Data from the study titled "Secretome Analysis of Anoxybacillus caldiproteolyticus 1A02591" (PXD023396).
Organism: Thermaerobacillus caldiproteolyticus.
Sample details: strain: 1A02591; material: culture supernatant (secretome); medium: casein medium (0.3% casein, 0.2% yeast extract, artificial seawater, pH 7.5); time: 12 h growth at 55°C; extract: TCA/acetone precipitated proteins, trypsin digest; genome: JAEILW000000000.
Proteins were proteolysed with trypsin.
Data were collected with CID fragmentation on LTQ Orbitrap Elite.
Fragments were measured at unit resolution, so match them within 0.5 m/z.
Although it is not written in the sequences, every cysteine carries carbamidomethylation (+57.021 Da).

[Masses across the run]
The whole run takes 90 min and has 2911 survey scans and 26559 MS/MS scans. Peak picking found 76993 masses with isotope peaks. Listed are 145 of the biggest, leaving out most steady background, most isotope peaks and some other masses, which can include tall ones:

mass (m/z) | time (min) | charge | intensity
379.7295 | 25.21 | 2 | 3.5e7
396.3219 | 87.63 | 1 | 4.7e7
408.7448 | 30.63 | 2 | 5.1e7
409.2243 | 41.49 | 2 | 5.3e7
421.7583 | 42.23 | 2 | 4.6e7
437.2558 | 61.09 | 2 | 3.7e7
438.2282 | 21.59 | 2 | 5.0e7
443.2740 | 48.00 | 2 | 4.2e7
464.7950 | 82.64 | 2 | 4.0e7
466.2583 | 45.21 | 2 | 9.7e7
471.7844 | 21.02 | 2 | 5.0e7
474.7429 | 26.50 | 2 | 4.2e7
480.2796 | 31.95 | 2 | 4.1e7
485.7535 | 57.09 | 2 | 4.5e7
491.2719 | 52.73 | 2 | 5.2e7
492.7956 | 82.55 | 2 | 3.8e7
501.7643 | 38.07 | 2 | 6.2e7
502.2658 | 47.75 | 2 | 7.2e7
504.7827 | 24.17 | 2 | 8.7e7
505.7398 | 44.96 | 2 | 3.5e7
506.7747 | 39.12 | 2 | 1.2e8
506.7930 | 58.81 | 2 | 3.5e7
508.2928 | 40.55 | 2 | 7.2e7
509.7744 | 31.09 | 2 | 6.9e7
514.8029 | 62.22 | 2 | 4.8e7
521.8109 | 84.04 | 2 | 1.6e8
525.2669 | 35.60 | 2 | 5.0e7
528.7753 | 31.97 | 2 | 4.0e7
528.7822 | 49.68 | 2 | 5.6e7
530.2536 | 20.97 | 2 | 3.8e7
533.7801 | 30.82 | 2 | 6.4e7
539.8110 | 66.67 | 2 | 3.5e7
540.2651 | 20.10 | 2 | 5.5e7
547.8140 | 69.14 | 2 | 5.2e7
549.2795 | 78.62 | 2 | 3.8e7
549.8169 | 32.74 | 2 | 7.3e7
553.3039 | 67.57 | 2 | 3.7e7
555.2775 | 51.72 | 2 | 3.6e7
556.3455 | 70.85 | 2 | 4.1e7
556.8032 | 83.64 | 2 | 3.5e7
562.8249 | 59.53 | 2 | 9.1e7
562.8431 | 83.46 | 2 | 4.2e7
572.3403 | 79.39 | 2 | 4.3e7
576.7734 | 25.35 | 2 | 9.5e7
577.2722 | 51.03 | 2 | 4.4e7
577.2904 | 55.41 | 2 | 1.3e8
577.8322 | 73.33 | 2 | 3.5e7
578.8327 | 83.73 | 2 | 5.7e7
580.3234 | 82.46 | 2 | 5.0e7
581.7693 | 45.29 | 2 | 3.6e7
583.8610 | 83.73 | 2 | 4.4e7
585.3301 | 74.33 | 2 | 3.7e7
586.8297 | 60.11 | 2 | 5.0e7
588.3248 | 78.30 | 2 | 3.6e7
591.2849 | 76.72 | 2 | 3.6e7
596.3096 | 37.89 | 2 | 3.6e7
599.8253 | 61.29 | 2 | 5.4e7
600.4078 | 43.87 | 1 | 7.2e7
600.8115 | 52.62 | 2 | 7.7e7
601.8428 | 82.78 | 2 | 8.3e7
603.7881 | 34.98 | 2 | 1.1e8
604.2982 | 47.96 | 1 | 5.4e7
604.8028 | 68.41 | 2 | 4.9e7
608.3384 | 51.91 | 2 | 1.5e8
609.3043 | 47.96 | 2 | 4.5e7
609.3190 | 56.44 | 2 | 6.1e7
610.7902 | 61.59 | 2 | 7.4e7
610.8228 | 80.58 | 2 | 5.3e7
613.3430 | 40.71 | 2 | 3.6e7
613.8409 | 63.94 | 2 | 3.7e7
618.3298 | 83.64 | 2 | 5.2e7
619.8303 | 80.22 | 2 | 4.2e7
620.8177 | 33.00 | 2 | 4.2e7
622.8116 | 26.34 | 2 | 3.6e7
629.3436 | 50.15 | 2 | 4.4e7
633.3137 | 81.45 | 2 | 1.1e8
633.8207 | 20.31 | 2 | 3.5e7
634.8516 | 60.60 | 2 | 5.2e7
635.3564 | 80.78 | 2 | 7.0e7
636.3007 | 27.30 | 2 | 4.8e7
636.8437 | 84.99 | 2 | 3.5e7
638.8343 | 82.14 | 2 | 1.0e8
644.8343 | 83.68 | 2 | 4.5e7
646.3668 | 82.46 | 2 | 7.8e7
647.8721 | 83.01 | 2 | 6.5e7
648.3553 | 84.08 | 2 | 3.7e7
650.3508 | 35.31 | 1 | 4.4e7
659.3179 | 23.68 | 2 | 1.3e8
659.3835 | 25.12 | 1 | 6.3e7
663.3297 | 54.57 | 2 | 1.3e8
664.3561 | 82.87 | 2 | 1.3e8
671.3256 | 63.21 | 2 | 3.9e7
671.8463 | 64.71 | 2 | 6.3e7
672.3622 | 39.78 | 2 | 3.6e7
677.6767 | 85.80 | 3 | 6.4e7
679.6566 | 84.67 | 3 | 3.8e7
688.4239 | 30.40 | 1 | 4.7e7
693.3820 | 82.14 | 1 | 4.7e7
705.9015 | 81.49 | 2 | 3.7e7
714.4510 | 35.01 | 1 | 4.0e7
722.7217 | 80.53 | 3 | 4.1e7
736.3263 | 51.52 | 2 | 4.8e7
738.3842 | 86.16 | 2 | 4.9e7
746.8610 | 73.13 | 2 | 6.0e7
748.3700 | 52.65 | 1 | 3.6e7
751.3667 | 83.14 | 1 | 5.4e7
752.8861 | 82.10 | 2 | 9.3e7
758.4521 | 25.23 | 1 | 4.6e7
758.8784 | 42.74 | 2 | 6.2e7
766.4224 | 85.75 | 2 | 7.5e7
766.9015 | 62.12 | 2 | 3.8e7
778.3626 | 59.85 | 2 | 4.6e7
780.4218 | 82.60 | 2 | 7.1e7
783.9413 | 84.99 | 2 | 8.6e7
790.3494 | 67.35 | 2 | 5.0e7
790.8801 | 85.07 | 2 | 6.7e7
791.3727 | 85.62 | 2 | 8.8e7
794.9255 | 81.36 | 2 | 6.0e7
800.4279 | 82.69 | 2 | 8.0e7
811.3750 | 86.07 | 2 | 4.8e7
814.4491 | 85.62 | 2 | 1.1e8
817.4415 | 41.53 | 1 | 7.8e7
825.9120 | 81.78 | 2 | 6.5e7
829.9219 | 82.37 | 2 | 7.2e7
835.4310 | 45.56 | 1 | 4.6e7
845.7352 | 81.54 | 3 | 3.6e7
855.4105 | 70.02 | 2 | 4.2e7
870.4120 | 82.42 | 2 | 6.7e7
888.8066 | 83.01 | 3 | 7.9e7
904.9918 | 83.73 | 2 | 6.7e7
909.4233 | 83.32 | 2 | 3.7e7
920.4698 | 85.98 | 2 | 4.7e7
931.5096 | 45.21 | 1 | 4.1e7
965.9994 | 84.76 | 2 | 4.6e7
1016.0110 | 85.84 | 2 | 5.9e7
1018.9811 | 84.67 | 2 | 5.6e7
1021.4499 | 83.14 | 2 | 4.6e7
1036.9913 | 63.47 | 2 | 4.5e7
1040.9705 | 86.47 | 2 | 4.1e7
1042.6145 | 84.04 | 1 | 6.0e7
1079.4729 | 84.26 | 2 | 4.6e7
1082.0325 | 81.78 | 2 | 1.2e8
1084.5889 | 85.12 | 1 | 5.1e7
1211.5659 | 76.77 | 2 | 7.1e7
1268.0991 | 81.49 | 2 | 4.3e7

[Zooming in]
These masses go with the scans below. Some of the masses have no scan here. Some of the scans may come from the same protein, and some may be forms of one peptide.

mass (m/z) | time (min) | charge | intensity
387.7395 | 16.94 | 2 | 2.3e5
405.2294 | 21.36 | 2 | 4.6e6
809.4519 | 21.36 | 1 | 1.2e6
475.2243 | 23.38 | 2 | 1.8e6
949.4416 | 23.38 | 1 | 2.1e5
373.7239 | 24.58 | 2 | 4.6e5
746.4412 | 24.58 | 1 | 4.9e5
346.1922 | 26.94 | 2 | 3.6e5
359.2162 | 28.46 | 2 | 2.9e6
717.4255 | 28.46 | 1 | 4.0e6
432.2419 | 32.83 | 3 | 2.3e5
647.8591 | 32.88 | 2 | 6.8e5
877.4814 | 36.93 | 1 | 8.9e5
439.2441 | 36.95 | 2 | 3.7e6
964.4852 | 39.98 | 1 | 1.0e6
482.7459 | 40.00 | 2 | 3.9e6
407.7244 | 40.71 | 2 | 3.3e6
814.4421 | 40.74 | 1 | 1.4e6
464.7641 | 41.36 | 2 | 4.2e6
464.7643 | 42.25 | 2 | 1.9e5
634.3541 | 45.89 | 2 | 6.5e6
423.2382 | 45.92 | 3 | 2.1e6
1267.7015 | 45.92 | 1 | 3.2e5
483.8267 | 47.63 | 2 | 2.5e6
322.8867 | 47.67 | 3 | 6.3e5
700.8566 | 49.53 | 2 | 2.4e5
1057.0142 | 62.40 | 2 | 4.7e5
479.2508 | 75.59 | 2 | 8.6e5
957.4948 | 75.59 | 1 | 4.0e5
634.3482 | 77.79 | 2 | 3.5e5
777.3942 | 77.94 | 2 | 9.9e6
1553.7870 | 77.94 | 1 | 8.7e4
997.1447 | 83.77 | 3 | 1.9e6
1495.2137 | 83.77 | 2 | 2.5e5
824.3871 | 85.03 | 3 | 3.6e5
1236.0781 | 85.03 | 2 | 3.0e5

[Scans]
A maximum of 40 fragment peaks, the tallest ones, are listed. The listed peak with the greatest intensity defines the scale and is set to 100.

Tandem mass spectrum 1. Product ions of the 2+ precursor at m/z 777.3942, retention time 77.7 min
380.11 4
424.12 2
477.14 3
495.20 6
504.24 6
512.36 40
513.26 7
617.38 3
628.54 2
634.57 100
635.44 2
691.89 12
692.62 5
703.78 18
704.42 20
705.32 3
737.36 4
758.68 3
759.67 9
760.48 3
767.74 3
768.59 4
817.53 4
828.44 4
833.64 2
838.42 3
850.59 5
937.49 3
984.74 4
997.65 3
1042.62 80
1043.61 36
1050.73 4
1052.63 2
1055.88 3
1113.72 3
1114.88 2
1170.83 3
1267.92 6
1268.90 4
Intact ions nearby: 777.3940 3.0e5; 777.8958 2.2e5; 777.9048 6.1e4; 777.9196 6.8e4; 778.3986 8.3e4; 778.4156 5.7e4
Annotation:
504.24,y4
617.38,y5
704.42,y6
817.53,y7
1042.62,y9
1113.72,y10
1170.83,y11
1267.92,y12
634.57,y12++
691.89,y13++
512.36,b6
737.36,b8
850.59,b9
937.49,b10
1050.73,b11
424.12,b5-NH3
495.20,b6-NH3
768.59,p-H2O++
513.26,b6 isotope
705.32,y6 isotope
1043.61,y9 isotope
1114.88,y10 isotope
1268.90,y12 isotope
Possible peptides: {"GNDPGAPQLSIDELK": "99%"}
From: Imidazolonepropionase-like amidohydrolase (HNR31_002376, A0A7W0BYD6, Thermaerobacillus caldiproteolyticus)

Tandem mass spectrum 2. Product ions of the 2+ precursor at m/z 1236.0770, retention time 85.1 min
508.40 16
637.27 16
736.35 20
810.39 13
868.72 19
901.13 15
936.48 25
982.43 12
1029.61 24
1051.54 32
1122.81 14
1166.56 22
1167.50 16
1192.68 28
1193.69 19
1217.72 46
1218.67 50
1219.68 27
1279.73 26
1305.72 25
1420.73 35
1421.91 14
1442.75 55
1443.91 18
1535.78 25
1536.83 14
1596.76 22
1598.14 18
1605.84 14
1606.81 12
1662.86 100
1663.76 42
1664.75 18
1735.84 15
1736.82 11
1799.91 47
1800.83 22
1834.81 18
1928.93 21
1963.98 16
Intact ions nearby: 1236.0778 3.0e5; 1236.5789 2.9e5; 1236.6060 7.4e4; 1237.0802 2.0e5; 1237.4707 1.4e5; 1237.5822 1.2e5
Annotation:
508.40,y4
637.27,y5
736.35,y6
936.48,y8
1051.54,y9
1166.56,y10
1279.73,y11
1442.75,y12
1605.84,y13
1662.86,y14
1799.91,y15
1928.93,y16
1122.81,y19++
1029.61,b10
1192.68,b11
1305.72,b12
1420.73,b13
1535.78,b14
1735.84,b16
868.72,b16++
1834.81,b17
1963.98,b18
982.43,b18++
1167.50,y10 isotope
1193.69,b11 isotope
1421.91,b13 isotope
1443.91,y12 isotope
1536.83,b14 isotope
1606.81,y13 isotope
1663.76,y14 isotope
1736.82,b16 isotope
1800.83,y15 isotope
Possible peptides: {"AGVTTIEHGYYLDDEAVEMMVK": "99%"}
From: Imidazolonepropionase-like amidohydrolase (HNR31_002376, A0A7W0BYD6, Thermaerobacillus caldiproteolyticus)

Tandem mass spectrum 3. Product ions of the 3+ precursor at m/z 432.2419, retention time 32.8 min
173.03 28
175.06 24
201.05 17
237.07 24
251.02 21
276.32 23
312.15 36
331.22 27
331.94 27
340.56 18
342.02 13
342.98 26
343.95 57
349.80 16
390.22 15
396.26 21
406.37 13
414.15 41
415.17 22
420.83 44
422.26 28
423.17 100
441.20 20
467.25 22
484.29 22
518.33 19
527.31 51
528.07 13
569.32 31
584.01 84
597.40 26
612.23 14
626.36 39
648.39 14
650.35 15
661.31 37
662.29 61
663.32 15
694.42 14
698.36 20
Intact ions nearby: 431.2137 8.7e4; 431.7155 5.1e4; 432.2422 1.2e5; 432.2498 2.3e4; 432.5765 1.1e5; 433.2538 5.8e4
Annotation:
175.06,y1
312.15,y2
441.20,y3
569.32,y4
698.36,y5
349.80,y5++
406.37,y6++
527.31,y8++
584.01,y9++
484.29,b4
597.40,b5
467.25,b4-NH3
Possible peptides: {"KIEIIEQEHR": "99%"}
From: Imidazolonepropionase-like amidohydrolase (HNR31_002376, A0A7W0BYD6, Thermaerobacillus caldiproteolyticus)

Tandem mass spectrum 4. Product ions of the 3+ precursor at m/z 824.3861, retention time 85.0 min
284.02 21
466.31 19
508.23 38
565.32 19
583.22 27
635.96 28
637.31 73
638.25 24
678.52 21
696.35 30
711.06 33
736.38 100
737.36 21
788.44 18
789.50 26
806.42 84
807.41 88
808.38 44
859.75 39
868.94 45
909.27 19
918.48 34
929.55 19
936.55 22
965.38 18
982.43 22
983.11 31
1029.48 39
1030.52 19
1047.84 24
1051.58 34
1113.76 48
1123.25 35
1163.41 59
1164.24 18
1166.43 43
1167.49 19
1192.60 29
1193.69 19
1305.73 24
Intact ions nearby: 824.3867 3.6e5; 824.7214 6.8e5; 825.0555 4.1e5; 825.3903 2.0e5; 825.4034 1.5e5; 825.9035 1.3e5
The same neutral mass as scan 2, at another charge and at about the same time. Recurring here: that scan's b12, b18++, y4, y5, y6, y8, y9 and y10.
Annotation:
508.23,y4
637.31,y5
736.38,y6
807.41,y7
936.55,y8
1051.58,y9
1166.43,y10
965.38,y16++
1029.48,b10
1192.60,b11
1305.73,b12
711.06,b13++
982.43,b18++
1047.84,b19++
1113.76,b20++
1163.41,b21++
789.50,y7-H2O
638.25,y5 isotope
737.36,y6 isotope
808.38,y7 isotope
1030.52,b10 isotope
1167.49,y10 isotope
1193.69,b11 isotope
Possible peptides: {"AGVTTIEHGYYLDDEAVEMMVK": "99%"}
From: Imidazolonepropionase-like amidohydrolase (HNR31_002376, A0A7W0BYD6, Thermaerobacillus caldiproteolyticus)

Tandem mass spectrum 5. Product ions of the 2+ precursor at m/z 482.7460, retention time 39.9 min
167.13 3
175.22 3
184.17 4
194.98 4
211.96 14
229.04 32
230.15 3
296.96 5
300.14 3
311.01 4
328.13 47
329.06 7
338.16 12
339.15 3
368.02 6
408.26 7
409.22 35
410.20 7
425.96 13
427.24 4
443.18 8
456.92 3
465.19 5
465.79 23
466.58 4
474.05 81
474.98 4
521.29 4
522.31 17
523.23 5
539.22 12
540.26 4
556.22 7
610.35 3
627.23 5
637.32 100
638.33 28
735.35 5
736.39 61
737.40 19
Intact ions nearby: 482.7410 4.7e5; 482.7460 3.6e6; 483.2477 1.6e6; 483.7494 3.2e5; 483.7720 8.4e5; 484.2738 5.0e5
Annotation:
175.22,y1
338.16,y2
409.22,y3
522.31,y4
637.32,y5
736.39,y6
425.96,y7++
229.04,b2
328.13,b3
443.18,b4
556.22,b5
627.23,b6
211.96,b2-NH3
539.22,b5-NH3
610.35,b6-NH3
300.14,a3
474.05,p-H2O++
410.20,y3 isotope
523.23,y4 isotope
540.26,b5-NH3 isotope
638.33,y5 isotope
737.40,y6 isotope
Possible peptides: {"NNVDIAYR": "99%"}
From: Imidazolonepropionase-like amidohydrolase (HNR31_002376, A0A7W0BYD6, Thermaerobacillus caldiproteolyticus)

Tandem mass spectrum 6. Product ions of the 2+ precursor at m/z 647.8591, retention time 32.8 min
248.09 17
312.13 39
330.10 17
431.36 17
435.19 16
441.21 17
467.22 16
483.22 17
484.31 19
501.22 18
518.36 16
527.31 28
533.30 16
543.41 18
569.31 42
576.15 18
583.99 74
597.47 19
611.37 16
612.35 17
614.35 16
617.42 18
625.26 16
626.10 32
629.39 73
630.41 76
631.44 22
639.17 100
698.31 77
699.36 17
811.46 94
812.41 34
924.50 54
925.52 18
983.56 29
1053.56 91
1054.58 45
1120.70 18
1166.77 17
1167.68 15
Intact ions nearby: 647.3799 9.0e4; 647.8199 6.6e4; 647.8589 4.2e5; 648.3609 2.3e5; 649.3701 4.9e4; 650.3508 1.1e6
The same neutral mass as scan 3, at another charge and at about the same time. Recurring here: scan 3's b4, b5, y2, y3, y4, y5, y8++ and y9++.
Annotation:
312.13,y2
441.21,y3
569.31,y4
698.31,y5
811.46,y6
924.50,y7
1053.56,y8
527.31,y8++
1166.77,y9
583.99,y9++
484.31,b4
597.47,b5
983.56,b8
1120.70,b9
518.36,y8-H2O++
467.22,b4-NH3
639.17,p-H2O++
699.36,y5 isotope
812.41,y6 isotope
925.52,y7 isotope
1054.58,y8 isotope
1167.68,y9 isotope
Possible peptides: {"KIEIIEQEHR": "99%"}
From: Imidazolonepropionase-like amidohydrolase (HNR31_002376, A0A7W0BYD6, Thermaerobacillus caldiproteolyticus)

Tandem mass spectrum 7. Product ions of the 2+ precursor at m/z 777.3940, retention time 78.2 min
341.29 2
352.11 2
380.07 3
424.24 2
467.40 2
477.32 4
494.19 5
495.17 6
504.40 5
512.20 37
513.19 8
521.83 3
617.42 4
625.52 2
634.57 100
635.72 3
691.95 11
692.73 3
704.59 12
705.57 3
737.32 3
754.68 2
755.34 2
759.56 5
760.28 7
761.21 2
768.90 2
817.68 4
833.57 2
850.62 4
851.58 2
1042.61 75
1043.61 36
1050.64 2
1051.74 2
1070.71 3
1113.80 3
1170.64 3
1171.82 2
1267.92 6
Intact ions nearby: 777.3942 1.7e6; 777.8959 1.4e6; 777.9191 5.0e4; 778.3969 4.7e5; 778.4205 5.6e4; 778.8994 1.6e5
The same precursor as scan 1. Recurring here: that scan's y6, y7, y9, y10, y11, y12, y12++ and y13++.
Annotation:
504.40,y4
617.42,y5
704.59,y6
817.68,y7
1042.61,y9
1113.80,y10
1170.64,y11
1267.92,y12
634.57,y12++
691.95,y13++
512.20,b6
737.32,b8
850.62,b9
1050.64,b11
424.24,b5-NH3
494.19,b6-H2O
495.17,b6-NH3
833.57,b9-NH3
513.19,b6 isotope
705.57,y6 isotope
851.58,b9 isotope
1043.61,y9 isotope
1171.82,y11 isotope
Possible peptides: {"GNDPGAPQLSIDELK": "99%"}
From: Imidazolonepropionase-like amidohydrolase (HNR31_002376, A0A7W0BYD6, Thermaerobacillus caldiproteolyticus)

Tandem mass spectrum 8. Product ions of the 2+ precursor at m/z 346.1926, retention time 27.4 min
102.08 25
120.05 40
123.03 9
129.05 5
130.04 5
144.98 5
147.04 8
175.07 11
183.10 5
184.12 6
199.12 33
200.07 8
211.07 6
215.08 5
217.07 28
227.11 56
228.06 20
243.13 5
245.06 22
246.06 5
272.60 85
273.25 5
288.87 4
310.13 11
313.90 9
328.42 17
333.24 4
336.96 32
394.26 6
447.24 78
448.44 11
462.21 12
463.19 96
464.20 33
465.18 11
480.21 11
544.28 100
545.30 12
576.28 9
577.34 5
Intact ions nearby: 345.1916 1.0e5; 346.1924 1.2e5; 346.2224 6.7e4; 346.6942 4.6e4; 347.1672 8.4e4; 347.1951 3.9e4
Annotation: none
Possible peptides: unassigned

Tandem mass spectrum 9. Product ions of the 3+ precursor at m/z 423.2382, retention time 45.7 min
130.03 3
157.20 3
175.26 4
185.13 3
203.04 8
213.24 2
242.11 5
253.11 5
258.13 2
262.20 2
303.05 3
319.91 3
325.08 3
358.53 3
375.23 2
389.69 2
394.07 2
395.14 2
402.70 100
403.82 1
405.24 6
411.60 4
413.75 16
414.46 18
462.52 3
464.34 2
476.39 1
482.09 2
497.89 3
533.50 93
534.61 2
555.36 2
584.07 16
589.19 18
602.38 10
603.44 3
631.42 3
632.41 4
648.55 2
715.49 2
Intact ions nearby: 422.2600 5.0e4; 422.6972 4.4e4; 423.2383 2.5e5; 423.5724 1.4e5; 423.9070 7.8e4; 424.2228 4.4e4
Annotation:
303.05,y3
602.38,y6
715.49,y7
462.52,y9++
497.89,y10++
533.50,y11++
584.07,y12++
203.04,b2
482.09,b5
130.03,y1-NH3
185.13,b2-H2O
603.44,y6 isotope
Possible peptides: {"TTAAHAIGLEGVK": "99%"}
From: Imidazolonepropionase-like amidohydrolase (HNR31_002376, A0A7W0BYD6, Thermaerobacillus caldiproteolyticus)

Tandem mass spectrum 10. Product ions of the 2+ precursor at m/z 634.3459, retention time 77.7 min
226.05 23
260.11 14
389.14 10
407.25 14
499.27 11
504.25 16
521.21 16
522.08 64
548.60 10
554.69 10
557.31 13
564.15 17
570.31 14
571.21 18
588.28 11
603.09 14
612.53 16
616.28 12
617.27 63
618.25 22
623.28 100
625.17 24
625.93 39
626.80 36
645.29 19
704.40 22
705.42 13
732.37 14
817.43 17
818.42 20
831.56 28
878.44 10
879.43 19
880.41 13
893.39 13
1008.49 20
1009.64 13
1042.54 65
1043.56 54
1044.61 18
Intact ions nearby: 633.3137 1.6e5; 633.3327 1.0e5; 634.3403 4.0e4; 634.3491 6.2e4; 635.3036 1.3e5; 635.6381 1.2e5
Relative to scan 7, this peptide measures about 286.10 Da lighter. Recurring here: that scan's y4, y5, y6, y7 and y9. Shifted by that mass: that scan's b6 to 226.05 (b3 here), b9 to 564.15 (b6 here).
Annotation:
260.11,y2
389.14,y3
504.25,y4
617.27,y5
704.40,y6
817.43,y7
1042.54,y9
522.08,y9++
557.31,y10++
226.05,b3
564.15,b6
879.43,b9
1008.49,b10
623.28,a7
625.17,p-H2O++
618.25,y5 isotope
705.42,y6 isotope
880.41,b9 isotope
1009.64,b10 isotope
1043.56,y9 isotope
Possible peptides: {"PGAPQLSIDELK": "99%"}
From: Imidazolonepropionase-like amidohydrolase (HNR31_002376, A0A7W0BYD6, Thermaerobacillus caldiproteolyticus)

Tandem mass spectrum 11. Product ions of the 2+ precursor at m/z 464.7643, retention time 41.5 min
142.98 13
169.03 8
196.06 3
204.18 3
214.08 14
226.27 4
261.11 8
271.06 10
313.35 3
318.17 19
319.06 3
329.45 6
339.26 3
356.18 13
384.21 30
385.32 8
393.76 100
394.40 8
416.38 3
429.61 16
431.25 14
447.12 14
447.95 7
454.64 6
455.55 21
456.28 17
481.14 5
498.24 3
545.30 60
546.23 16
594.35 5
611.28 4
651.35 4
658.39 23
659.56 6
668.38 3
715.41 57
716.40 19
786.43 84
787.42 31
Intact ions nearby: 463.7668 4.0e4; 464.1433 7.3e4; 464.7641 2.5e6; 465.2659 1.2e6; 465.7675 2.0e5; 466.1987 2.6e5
Annotation:
416.38,y3
169.03,b2-NH3
651.35,b6-H2O
455.55,p-H2O++
Possible peptides: {"QGTEPRIK": "25%", "EVQRTAPK": "5%", "something unlisted": "70%"}
More than one sequence is compatible with the scan.
From: Thioredoxin reductase (HNR31_002474, A0A7V9Z822, Thermaerobacillus caldiproteolyticus), if the peptide is right

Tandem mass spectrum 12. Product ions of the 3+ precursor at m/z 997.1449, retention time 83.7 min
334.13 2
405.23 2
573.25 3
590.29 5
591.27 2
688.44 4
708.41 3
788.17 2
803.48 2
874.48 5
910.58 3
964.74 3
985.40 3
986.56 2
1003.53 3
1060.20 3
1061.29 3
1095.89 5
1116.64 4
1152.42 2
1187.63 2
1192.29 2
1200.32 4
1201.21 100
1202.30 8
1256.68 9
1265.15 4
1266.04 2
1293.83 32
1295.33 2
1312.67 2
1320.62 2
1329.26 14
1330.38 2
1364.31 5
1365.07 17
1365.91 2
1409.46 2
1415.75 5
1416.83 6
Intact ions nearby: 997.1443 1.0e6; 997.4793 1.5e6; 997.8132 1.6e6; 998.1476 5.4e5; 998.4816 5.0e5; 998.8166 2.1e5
Annotation:
688.44,y6
803.48,y7
874.48,y8
1003.53,y9
1116.64,y10
1187.63,y11
1415.75,y13
708.41,y13++
1060.20,y20++
1364.31,y27++
334.13,b3
405.23,b4
590.29,b6
788.17,b16++
573.25,b6-NH3
591.27,b6 isotope
Possible peptides: {"VYAAGQPIAMTGGHGYPMAIEADGVDEIR": "99%"}
From: Imidazolonepropionase-like amidohydrolase (HNR31_002376, A0A7W0BYD6, Thermaerobacillus caldiproteolyticus)

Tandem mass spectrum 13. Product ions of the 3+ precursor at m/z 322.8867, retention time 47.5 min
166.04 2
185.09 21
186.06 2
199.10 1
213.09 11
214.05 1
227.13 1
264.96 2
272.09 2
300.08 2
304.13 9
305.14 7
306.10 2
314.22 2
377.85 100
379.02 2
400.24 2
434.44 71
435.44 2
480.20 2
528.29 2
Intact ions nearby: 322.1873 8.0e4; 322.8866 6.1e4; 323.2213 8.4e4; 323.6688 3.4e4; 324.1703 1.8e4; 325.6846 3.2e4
Annotation:
377.85,y6++
434.44,y7++
213.09,b2
185.09,a2
Possible peptides: {"VLLLQKPR": "99%"}
From: 8-oxo-dGTP diphosphatase (HNR31_002526, A0A7W0BYI2, Thermaerobacillus caldiproteolyticus)

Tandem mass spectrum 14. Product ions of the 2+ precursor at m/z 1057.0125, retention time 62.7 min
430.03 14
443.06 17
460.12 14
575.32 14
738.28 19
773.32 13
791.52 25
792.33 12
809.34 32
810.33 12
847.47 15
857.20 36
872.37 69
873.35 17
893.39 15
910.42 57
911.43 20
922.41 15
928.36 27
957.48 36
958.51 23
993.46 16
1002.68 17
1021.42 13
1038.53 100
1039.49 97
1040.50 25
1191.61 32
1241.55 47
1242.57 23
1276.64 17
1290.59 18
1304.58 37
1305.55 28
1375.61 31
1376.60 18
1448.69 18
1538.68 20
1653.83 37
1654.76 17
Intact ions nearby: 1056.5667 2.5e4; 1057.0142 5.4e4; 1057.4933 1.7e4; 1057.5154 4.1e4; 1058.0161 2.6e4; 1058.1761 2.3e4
Annotation:
460.12,y4
575.32,y5
738.28,y6
809.34,y7
922.41,y8
1241.55,y11
857.20,y15++
872.37,b8
1191.61,b11
1304.58,b12
1375.61,b13
1538.68,b14
1653.83,b15
1276.64,a12
810.33,y7 isotope
873.35,b8 isotope
1242.57,y11 isotope
1305.55,b12 isotope
1376.60,b13 isotope
1654.76,b15 isotope
Possible peptides: {"IATDREADTAFIAYDQGQK": "90%"}
From: Imidazolonepropionase-like amidohydrolase (HNR31_002376, A0A7W0BYD6, Thermaerobacillus caldiproteolyticus)

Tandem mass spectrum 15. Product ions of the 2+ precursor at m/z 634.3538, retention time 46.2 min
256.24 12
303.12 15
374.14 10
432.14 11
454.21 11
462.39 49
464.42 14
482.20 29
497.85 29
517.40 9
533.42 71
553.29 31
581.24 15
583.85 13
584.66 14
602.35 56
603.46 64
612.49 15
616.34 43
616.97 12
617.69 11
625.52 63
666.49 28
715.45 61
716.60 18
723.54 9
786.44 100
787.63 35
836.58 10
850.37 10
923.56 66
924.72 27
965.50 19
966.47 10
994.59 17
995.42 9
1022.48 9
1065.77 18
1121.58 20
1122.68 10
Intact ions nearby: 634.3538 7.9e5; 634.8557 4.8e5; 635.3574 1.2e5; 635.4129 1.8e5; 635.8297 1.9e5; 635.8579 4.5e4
Same neutral mass as scan 9, in a different charge state and at about the same time. Recurring here: that scan's b5, y3, y6, y7, y9++, y10++, y11++ and y12++.
Annotation:
303.12,y3
432.14,y4
602.35,y6
715.45,y7
786.44,y8
923.56,y9
462.39,y9++
994.59,y10
497.85,y10++
533.42,y11++
583.85,y12++
482.20,b5
553.29,b6
666.49,b7
836.58,b9
965.50,b10
1022.48,b11
1121.58,b12
256.24,b3-H2O
454.21,a5
625.52,p-H2O++
716.60,y7 isotope
787.63,y8 isotope
924.72,y9 isotope
966.47,b10 isotope
995.42,y10 isotope
1122.68,b12 isotope
Possible peptides: {"TTAAHAIGLEGVK": "99%"}
From: Imidazolonepropionase-like amidohydrolase (HNR31_002376, A0A7W0BYD6, Thermaerobacillus caldiproteolyticus)

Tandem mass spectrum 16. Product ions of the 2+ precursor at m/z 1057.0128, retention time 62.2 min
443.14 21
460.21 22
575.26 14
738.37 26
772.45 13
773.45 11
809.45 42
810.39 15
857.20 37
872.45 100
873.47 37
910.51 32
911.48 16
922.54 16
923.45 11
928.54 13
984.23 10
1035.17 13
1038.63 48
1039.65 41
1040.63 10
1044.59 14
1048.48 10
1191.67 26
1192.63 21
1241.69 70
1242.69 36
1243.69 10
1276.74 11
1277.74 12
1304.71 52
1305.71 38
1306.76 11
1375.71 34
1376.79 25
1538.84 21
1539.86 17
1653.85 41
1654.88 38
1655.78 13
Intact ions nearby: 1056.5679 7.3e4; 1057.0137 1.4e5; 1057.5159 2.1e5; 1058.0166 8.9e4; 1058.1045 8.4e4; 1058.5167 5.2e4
The same precursor as scan 14. Shared peaks include scan 14's b15, y4, y5, y6, y7, y8, y11 and y15++.
Annotation:
460.21,y4
575.26,y5
738.37,y6
809.45,y7
922.54,y8
1241.69,y11
857.20,y15++
872.45,b8
1044.59,b10
1191.67,b11
1304.71,b12
1375.71,b13
1538.84,b14
1653.85,b15
984.23,b18++
1276.74,a12
810.39,y7 isotope
873.47,b8 isotope
923.45,y8 isotope
1192.63,b11 isotope
1242.69,y11 isotope
1305.71,b12 isotope
1376.79,b13 isotope
1539.86,b14 isotope
1654.88,b15 isotope
Possible peptides: {"IATDREADTAFIAYDQGQK": "99%"}
From: Imidazolonepropionase-like amidohydrolase (HNR31_002376, A0A7W0BYD6, Thermaerobacillus caldiproteolyticus)

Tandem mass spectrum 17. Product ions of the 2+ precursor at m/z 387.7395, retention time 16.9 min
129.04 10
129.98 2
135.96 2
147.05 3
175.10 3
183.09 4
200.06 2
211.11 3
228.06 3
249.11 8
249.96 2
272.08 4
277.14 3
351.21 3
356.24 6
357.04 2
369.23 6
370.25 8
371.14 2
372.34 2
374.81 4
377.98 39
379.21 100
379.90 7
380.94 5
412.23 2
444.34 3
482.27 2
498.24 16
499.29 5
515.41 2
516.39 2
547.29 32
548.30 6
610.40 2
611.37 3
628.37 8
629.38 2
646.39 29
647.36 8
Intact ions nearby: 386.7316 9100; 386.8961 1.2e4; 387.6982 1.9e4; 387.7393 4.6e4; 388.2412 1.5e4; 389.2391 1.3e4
Annotation:
147.05,y1
547.29,y5
646.39,y6
228.06,b2
499.29,b5
129.04,y1-H2O
211.11,b2-NH3
369.23,b4-NH3
482.27,b5-NH3
611.37,b6-NH3
379.21,p-H2O++
548.30,y5 isotope
647.36,y6 isotope
Possible peptides: {"KVGTIEK": "75%", "something unlisted": "25%"}
From: Imidazolonepropionase-like amidohydrolase (HNR31_002376, A0A7W0BYD6, Thermaerobacillus caldiproteolyticus), if the peptide is right

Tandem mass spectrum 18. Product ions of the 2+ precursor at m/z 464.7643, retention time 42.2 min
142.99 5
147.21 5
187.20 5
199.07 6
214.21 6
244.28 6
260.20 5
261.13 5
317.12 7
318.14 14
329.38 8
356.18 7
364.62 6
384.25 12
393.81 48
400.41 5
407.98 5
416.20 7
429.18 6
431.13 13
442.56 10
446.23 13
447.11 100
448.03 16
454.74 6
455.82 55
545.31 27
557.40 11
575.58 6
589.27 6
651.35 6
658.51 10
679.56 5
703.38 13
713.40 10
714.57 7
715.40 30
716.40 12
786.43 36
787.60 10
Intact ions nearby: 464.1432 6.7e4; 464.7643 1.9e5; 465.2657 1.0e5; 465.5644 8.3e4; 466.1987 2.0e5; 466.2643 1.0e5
Annotation:
147.21,y1
260.20,y2
651.35,b6-H2O
455.82,p-H2O++
Possible peptides: {"QGTEPRIK": "60%", "ASQLLSGPR": "5%", "something unlisted": "35%"}
More than one sequence is compatible with the scan.
From: Thioredoxin reductase (HNR31_002474, A0A7V9Z822, Thermaerobacillus caldiproteolyticus), if the peptide is right

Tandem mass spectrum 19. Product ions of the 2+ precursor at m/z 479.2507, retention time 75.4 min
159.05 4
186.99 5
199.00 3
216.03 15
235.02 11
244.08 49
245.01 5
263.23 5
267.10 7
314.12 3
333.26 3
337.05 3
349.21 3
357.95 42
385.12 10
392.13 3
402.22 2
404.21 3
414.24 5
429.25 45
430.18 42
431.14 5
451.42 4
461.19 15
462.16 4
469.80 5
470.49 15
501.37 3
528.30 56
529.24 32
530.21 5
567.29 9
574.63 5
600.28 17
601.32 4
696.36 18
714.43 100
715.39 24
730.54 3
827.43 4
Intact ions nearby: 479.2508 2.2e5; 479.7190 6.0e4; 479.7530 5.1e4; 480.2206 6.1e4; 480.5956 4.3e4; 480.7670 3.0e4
Annotation:
429.25,y5
528.30,y6
714.43,y7
357.95,y7++
244.08,b2
600.28,b5
696.36,y7-H2O
216.03,a2
402.22,a3
470.49,p-H2O++
159.05,W immonium
601.32,b5 isotope
715.39,y7 isotope
Possible peptides: {"GWWVAPGGK": "99%"}
From: 8-oxo-dGTP diphosphatase (HNR31_002526, A0A7W0BYI2, Thermaerobacillus caldiproteolyticus)

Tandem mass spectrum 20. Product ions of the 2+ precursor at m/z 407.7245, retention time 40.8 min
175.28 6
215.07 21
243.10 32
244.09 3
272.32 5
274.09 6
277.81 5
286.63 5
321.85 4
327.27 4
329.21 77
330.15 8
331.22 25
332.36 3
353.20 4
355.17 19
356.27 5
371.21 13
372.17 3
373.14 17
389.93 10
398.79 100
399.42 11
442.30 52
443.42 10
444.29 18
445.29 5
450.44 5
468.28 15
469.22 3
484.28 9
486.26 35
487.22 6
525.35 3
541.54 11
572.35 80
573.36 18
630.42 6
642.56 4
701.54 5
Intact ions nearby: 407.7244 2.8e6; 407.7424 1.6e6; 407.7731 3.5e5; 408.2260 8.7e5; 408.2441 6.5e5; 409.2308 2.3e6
Annotation:
175.28,y1
272.32,y2
329.21,y3
442.30,y4
541.54,y5
642.56,y6
321.85,y6++
274.09,b3
373.14,b4
486.26,b5
355.17,b4-H2O
468.28,b5-H2O
525.35,b6-H2O
398.79,p-H2O++
443.42,y4 isotope
487.22,b5 isotope
Possible peptides: {"N[Deamidated]GTVLGPR": "98%"}
From: Imidazolonepropionase-like amidohydrolase (HNR31_002376, A0A7W0BYD6, Thermaerobacillus caldiproteolyticus)

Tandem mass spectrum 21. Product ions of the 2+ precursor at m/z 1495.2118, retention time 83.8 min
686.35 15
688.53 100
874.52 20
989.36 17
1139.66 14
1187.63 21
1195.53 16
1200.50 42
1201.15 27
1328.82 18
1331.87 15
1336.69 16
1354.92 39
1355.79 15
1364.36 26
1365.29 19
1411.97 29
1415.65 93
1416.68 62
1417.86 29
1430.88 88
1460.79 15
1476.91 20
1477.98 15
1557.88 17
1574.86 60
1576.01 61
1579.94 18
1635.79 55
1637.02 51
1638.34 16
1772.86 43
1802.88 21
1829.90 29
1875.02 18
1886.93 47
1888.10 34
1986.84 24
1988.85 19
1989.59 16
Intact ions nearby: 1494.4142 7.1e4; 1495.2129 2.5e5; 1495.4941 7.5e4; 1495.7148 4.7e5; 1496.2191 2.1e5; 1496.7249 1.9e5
Same neutral mass as scan 12, at another charge and at about the same time. Recurring here: scan 12's y6, y8, y11, y13 and y27++.
Annotation:
688.53,y6
874.52,y8
1187.63,y11
1415.65,y13
1635.79,y15
1772.86,y16
1829.90,y17
1886.93,y18
1328.82,y26++
1364.36,y27++
1574.86,b16
1802.88,b18
1336.69,b14-H2O
1200.50,y23++ or b13-NH3
1416.68,y13 isotope
1576.01,b16 isotope
1888.10,y18 isotope
Possible peptides: {"VYAAGQPIAMTGGHGYPMAIEADGVDEIR": "90%"}
From: Imidazolonepropionase-like amidohydrolase (HNR31_002376, A0A7W0BYD6, Thermaerobacillus caldiproteolyticus)

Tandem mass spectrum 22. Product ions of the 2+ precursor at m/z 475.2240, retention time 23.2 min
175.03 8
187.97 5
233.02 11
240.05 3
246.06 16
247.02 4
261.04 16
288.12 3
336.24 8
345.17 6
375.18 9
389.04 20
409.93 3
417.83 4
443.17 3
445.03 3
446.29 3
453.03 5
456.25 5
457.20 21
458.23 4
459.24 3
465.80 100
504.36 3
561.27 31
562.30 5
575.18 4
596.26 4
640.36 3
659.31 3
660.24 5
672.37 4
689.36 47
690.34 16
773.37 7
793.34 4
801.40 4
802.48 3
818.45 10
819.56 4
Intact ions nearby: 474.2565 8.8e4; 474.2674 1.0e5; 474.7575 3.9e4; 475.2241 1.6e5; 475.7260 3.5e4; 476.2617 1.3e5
Annotation:
175.03,y1
288.12,y2
375.18,y3
504.36,y4
561.27,y5
689.36,y6
345.17,y6++
818.45,y7
261.04,b2
389.04,b3
575.18,b5
672.37,y6-NH3
336.24,y6-H2O++
801.40,y7-NH3
233.02,a2
465.80,p-H2O++
562.30,y5 isotope
690.34,y6 isotope
819.56,y7 isotope
Possible peptides: {"MEQGESIR": "99%"}
From: 8-oxo-dGTP diphosphatase (HNR31_002526, A0A7W0BYI2, Thermaerobacillus caldiproteolyticus)

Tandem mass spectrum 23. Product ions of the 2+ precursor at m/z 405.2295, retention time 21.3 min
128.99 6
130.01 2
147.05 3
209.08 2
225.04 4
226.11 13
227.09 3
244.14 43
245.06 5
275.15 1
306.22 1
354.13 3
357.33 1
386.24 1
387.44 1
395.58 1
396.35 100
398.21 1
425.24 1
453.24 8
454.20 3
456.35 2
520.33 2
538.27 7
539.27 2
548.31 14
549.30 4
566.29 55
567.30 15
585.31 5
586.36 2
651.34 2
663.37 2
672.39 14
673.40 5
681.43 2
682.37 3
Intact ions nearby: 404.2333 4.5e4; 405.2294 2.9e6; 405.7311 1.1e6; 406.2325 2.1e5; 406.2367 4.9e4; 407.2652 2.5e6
Annotation:
147.05,y1
244.14,y2
456.35,y4
585.31,y5
672.39,y6
225.04,b2
354.13,b3
453.24,b4
566.29,b5
663.37,b6
226.11,y2-H2O
548.31,b5-H2O
538.27,a5
396.35,p-H2O++
454.20,b4 isotope
586.36,y5 isotope
673.40,y6 isotope
Possible peptides: {"HSEVIPK": "99%"}
From: Imidazolonepropionase-like amidohydrolase (HNR31_002376, A0A7W0BYD6, Thermaerobacillus caldiproteolyticus)

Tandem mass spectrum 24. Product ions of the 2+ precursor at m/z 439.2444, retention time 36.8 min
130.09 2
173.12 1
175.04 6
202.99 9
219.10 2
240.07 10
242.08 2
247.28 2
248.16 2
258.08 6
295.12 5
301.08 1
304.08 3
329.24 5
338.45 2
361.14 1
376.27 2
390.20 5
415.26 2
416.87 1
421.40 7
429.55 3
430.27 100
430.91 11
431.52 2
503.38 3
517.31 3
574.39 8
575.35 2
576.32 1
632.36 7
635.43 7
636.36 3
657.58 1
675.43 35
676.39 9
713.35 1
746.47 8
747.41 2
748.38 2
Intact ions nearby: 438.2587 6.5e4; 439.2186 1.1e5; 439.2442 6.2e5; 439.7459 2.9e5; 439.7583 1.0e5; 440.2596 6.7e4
Annotation:
574.39,y6
675.43,y7
746.47,y8
202.99,b2
304.08,b3
329.24,y7-H2O++
175.04,a2
390.20,a5
430.27,p-H2O++
575.35,y6 isotope
676.39,y7 isotope
747.41,y8 isotope
Possible peptides: {"MATGGVLTK": "99%"}
From: Imidazolonepropionase-like amidohydrolase (HNR31_002376, A0A7W0BYD6, Thermaerobacillus caldiproteolyticus)

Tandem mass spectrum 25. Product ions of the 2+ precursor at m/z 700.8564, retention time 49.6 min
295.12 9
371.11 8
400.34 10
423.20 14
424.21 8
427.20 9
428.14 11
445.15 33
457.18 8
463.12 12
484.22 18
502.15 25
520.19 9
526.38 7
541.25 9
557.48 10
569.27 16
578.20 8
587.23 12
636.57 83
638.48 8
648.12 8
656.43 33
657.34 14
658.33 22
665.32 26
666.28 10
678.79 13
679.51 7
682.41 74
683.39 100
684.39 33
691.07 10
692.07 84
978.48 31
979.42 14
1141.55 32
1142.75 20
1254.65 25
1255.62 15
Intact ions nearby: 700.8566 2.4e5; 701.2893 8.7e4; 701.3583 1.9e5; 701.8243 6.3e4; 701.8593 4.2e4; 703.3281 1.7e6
Annotation:
423.20,y3
636.57,y10++
578.20,b4
978.48,b8
1141.55,b9
1254.65,b10
679.51,a5
692.07,p-H2O++
979.42,b8 isotope
1255.62,b10 isotope
Possible peptides: {"EYREETGIYLK": "65%", "something unlisted": "35%"}
From: 8-oxo-dGTP diphosphatase (HNR31_002526, A0A7W0BYI2, Thermaerobacillus caldiproteolyticus), if the peptide is right

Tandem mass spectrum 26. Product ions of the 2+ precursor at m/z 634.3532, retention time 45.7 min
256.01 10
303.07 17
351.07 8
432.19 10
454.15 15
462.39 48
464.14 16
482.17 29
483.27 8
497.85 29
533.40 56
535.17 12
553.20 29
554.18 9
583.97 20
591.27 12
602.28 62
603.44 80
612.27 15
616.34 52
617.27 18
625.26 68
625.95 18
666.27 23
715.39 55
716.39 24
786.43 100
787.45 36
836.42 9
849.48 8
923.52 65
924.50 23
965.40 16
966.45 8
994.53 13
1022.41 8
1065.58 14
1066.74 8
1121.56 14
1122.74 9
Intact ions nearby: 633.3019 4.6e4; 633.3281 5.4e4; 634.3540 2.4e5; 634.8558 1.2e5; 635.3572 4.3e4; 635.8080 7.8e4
The same neutral mass as scan 9, at another charge and at about the same time. Recurring here: scan 9's b5, y3, y6, y7, y9++, y10++, y11++ and y12++.
Annotation:
303.07,y3
432.19,y4
602.28,y6
715.39,y7
786.43,y8
923.52,y9
462.39,y9++
994.53,y10
497.85,y10++
1065.58,y11
533.40,y11++
583.97,y12++
482.17,b5
553.20,b6
666.27,b7
836.42,b9
965.40,b10
1022.41,b11
1121.56,b12
256.01,b3-H2O
464.14,b5-H2O
535.17,b6-H2O
454.15,a5
625.26,p-H2O++
483.27,b5 isotope
554.18,b6 isotope
716.39,y7 isotope
787.45,y8 isotope
924.50,y9 isotope
966.45,b10 isotope
1066.74,y11 isotope
1122.74,b12 isotope
Possible peptides: {"TTAAHAIGLEGVK": "99%"}
From: Imidazolonepropionase-like amidohydrolase (HNR31_002376, A0A7W0BYD6, Thermaerobacillus caldiproteolyticus)

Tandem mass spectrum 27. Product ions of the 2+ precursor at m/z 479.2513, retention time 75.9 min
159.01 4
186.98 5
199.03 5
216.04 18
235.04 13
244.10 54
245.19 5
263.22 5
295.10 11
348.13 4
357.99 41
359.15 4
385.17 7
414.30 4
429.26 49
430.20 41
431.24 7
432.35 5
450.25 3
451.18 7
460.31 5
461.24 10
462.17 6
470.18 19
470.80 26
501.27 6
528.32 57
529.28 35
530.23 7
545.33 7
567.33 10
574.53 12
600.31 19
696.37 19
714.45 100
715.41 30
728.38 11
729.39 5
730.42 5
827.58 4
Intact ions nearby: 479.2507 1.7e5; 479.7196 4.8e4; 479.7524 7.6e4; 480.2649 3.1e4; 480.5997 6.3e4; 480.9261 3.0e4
The same precursor as scan 19. Shared peaks include that scan's b2, b5, y5, y6, y7 and y7++.
Annotation:
429.26,y5
528.32,y6
714.45,y7
357.99,y7++
244.10,b2
600.31,b5
696.37,y7-H2O
216.04,a2
501.27,a4
470.18,p-H2O++
159.01,W immonium
715.41,y7 isotope
Possible peptides: {"GWWVAPGGK": "99%"}
From: 8-oxo-dGTP diphosphatase (HNR31_002526, A0A7W0BYI2, Thermaerobacillus caldiproteolyticus)

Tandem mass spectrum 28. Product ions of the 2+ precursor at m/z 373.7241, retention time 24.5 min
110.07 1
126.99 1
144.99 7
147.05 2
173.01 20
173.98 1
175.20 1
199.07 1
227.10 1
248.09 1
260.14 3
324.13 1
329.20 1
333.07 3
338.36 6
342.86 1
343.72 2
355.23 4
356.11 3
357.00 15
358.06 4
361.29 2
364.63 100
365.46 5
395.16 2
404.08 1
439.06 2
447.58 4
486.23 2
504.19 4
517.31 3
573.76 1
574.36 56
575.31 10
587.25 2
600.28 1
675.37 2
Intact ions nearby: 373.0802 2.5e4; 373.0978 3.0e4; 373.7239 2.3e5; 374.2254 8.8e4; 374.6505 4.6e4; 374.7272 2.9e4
Compared with scan 24, the neutral mass is about 131.04 Da lighter. The peaks in common include that scan's y6 and y7. Moved by the same mass: that scan's b3 to 173.01 (b2 here).
Annotation:
147.05,y1
248.09,y2
517.31,y5
574.36,y6
675.37,y7
338.36,y7++
173.01,b2
600.28,b7
144.99,a2
364.63,p-H2O++
575.31,y6 isotope
Possible peptides: {"ATGGVLTK": "99%"}
From: Imidazolonepropionase-like amidohydrolase (HNR31_002376, A0A7W0BYD6, Thermaerobacillus caldiproteolyticus)

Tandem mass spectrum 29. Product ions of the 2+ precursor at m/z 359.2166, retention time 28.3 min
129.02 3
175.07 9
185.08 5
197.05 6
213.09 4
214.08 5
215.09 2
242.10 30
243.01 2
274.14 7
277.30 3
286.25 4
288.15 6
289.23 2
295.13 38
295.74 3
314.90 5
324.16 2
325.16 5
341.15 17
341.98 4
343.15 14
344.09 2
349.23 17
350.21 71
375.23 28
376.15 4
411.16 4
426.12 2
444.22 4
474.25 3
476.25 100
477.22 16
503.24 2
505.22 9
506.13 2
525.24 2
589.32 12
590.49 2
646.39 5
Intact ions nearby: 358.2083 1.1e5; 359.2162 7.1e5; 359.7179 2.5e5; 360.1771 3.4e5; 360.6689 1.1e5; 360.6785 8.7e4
Annotation:
175.07,y1
274.14,y2
375.23,y3
476.25,y4
589.32,y5
295.13,y5++
646.39,y6
129.02,b2
242.10,b3
343.15,b4
444.22,b5
325.16,b4-H2O
426.12,b5-H2O
525.24,b6-H2O
214.08,a3
350.21,p-H2O++
376.15,y3 isotope
477.22,y4 isotope
590.49,y5 isotope
Possible peptides: {"AGITTVR": "99%"}
From: Imidazolonepropionase-like amidohydrolase (HNR31_002376, A0A7W0BYD6, Thermaerobacillus caldiproteolyticus)

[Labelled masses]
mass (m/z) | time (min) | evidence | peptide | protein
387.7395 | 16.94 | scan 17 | KVGTIEK (uncertain) | Imidazolonepropionase-like amidohydrolase (A0A7W0BYD6), if the peptide is right
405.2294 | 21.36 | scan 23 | HSEVIPK | Imidazolonepropionase-like amidohydrolase (A0A7W0BYD6)
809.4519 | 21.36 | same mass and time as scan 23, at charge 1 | HSEVIPK | Imidazolonepropionase-like amidohydrolase (A0A7W0BYD6)
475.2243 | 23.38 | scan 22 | MEQGESIR | 8-oxo-dGTP diphosphatase (A0A7W0BYI2)
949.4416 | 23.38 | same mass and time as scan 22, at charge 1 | MEQGESIR | 8-oxo-dGTP diphosphatase (A0A7W0BYI2)
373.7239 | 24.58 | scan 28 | ATGGVLTK | Imidazolonepropionase-like amidohydrolase (A0A7W0BYD6)
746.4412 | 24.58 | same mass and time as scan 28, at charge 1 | ATGGVLTK | Imidazolonepropionase-like amidohydrolase (A0A7W0BYD6)
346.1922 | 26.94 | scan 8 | unassigned | -
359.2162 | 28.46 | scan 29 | AGITTVR | Imidazolonepropionase-like amidohydrolase (A0A7W0BYD6)
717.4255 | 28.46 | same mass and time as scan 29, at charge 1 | AGITTVR | Imidazolonepropionase-like amidohydrolase (A0A7W0BYD6)
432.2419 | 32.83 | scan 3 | KIEIIEQEHR | Imidazolonepropionase-like amidohydrolase (A0A7W0BYD6)
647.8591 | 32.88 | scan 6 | KIEIIEQEHR | Imidazolonepropionase-like amidohydrolase (A0A7W0BYD6)
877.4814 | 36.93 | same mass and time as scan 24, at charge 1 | MATGGVLTK | Imidazolonepropionase-like amidohydrolase (A0A7W0BYD6)
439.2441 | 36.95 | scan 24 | MATGGVLTK | Imidazolonepropionase-like amidohydrolase (A0A7W0BYD6)
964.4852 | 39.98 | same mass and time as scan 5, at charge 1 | NNVDIAYR | Imidazolonepropionase-like amidohydrolase (A0A7W0BYD6)
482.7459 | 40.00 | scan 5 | NNVDIAYR | Imidazolonepropionase-like amidohydrolase (A0A7W0BYD6)
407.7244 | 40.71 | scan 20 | N[Deamidated]GTVLGPR | Imidazolonepropionase-like amidohydrolase (A0A7W0BYD6)
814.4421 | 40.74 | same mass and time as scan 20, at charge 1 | N[Deamidated]GTVLGPR | Imidazolonepropionase-like amidohydrolase (A0A7W0BYD6)
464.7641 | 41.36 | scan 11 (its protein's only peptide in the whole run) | QGTEPRIK (only a guess) | Thioredoxin reductase (A0A7V9Z822), if the peptide is right (rests on one peptide)
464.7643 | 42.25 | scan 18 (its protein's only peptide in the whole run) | QGTEPRIK (uncertain) | Thioredoxin reductase (A0A7V9Z822), if the peptide is right (rests on one peptide)
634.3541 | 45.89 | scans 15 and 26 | TTAAHAIGLEGVK | Imidazolonepropionase-like amidohydrolase (A0A7W0BYD6)
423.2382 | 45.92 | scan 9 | TTAAHAIGLEGVK | Imidazolonepropionase-like amidohydrolase (A0A7W0BYD6)
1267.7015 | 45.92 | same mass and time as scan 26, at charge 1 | TTAAHAIGLEGVK | Imidazolonepropionase-like amidohydrolase (A0A7W0BYD6)
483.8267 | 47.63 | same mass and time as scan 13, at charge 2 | VLLLQKPR | 8-oxo-dGTP diphosphatase (A0A7W0BYI2)
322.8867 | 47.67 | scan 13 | VLLLQKPR | 8-oxo-dGTP diphosphatase (A0A7W0BYI2)
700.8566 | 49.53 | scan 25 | EYREETGIYLK (uncertain) | 8-oxo-dGTP diphosphatase (A0A7W0BYI2), if the peptide is right
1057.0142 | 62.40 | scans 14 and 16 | IATDREADTAFIAYDQGQK | Imidazolonepropionase-like amidohydrolase (A0A7W0BYD6)
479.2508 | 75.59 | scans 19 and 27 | GWWVAPGGK | 8-oxo-dGTP diphosphatase (A0A7W0BYI2)
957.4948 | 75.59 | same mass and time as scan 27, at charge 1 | GWWVAPGGK | 8-oxo-dGTP diphosphatase (A0A7W0BYI2)
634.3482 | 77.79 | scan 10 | PGAPQLSIDELK | Imidazolonepropionase-like amidohydrolase (A0A7W0BYD6)
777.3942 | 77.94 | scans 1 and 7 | GNDPGAPQLSIDELK | Imidazolonepropionase-like amidohydrolase (A0A7W0BYD6)
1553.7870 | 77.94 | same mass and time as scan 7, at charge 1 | GNDPGAPQLSIDELK | Imidazolonepropionase-like amidohydrolase (A0A7W0BYD6)
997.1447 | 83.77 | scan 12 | VYAAGQPIAMTGGHGYPMAIEADGVDEIR | Imidazolonepropionase-like amidohydrolase (A0A7W0BYD6)
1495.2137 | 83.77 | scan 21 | VYAAGQPIAMTGGHGYPMAIEADGVDEIR | Imidazolonepropionase-like amidohydrolase (A0A7W0BYD6)
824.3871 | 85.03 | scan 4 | AGVTTIEHGYYLDDEAVEMMVK | Imidazolonepropionase-like amidohydrolase (A0A7W0BYD6)
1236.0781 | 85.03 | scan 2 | AGVTTIEHGYYLDDEAVEMMVK | Imidazolonepropionase-like amidohydrolase (A0A7W0BYD6)

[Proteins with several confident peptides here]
- Scans 1, 2, 3, 4, 5, 6, 7, 9, 10, 12, 14, 15, 16, 20, 21, 23, 24, 26, 28 and 29: 13 peptides of Imidazolonepropionase-like amidohydrolase (HNR31_002376, A0A7W0BYD6, Thermaerobacillus caldiproteolyticus). These scans cover residues 77-95, 99-105, 111-118, 123-159, 176-199, 211-223, 228-249, 267-273 and 278-287 of its 390 residues. Scan 17 may belong here too.
- Scans 13, 19, 22 and 27: 3 peptides of 8-oxo-dGTP diphosphatase (HNR31_002526, A0A7W0BYI2, Thermaerobacillus caldiproteolyticus). These scans cover residues 27-34 and 36-52 of its 164 residues. Scan 25 may belong here too.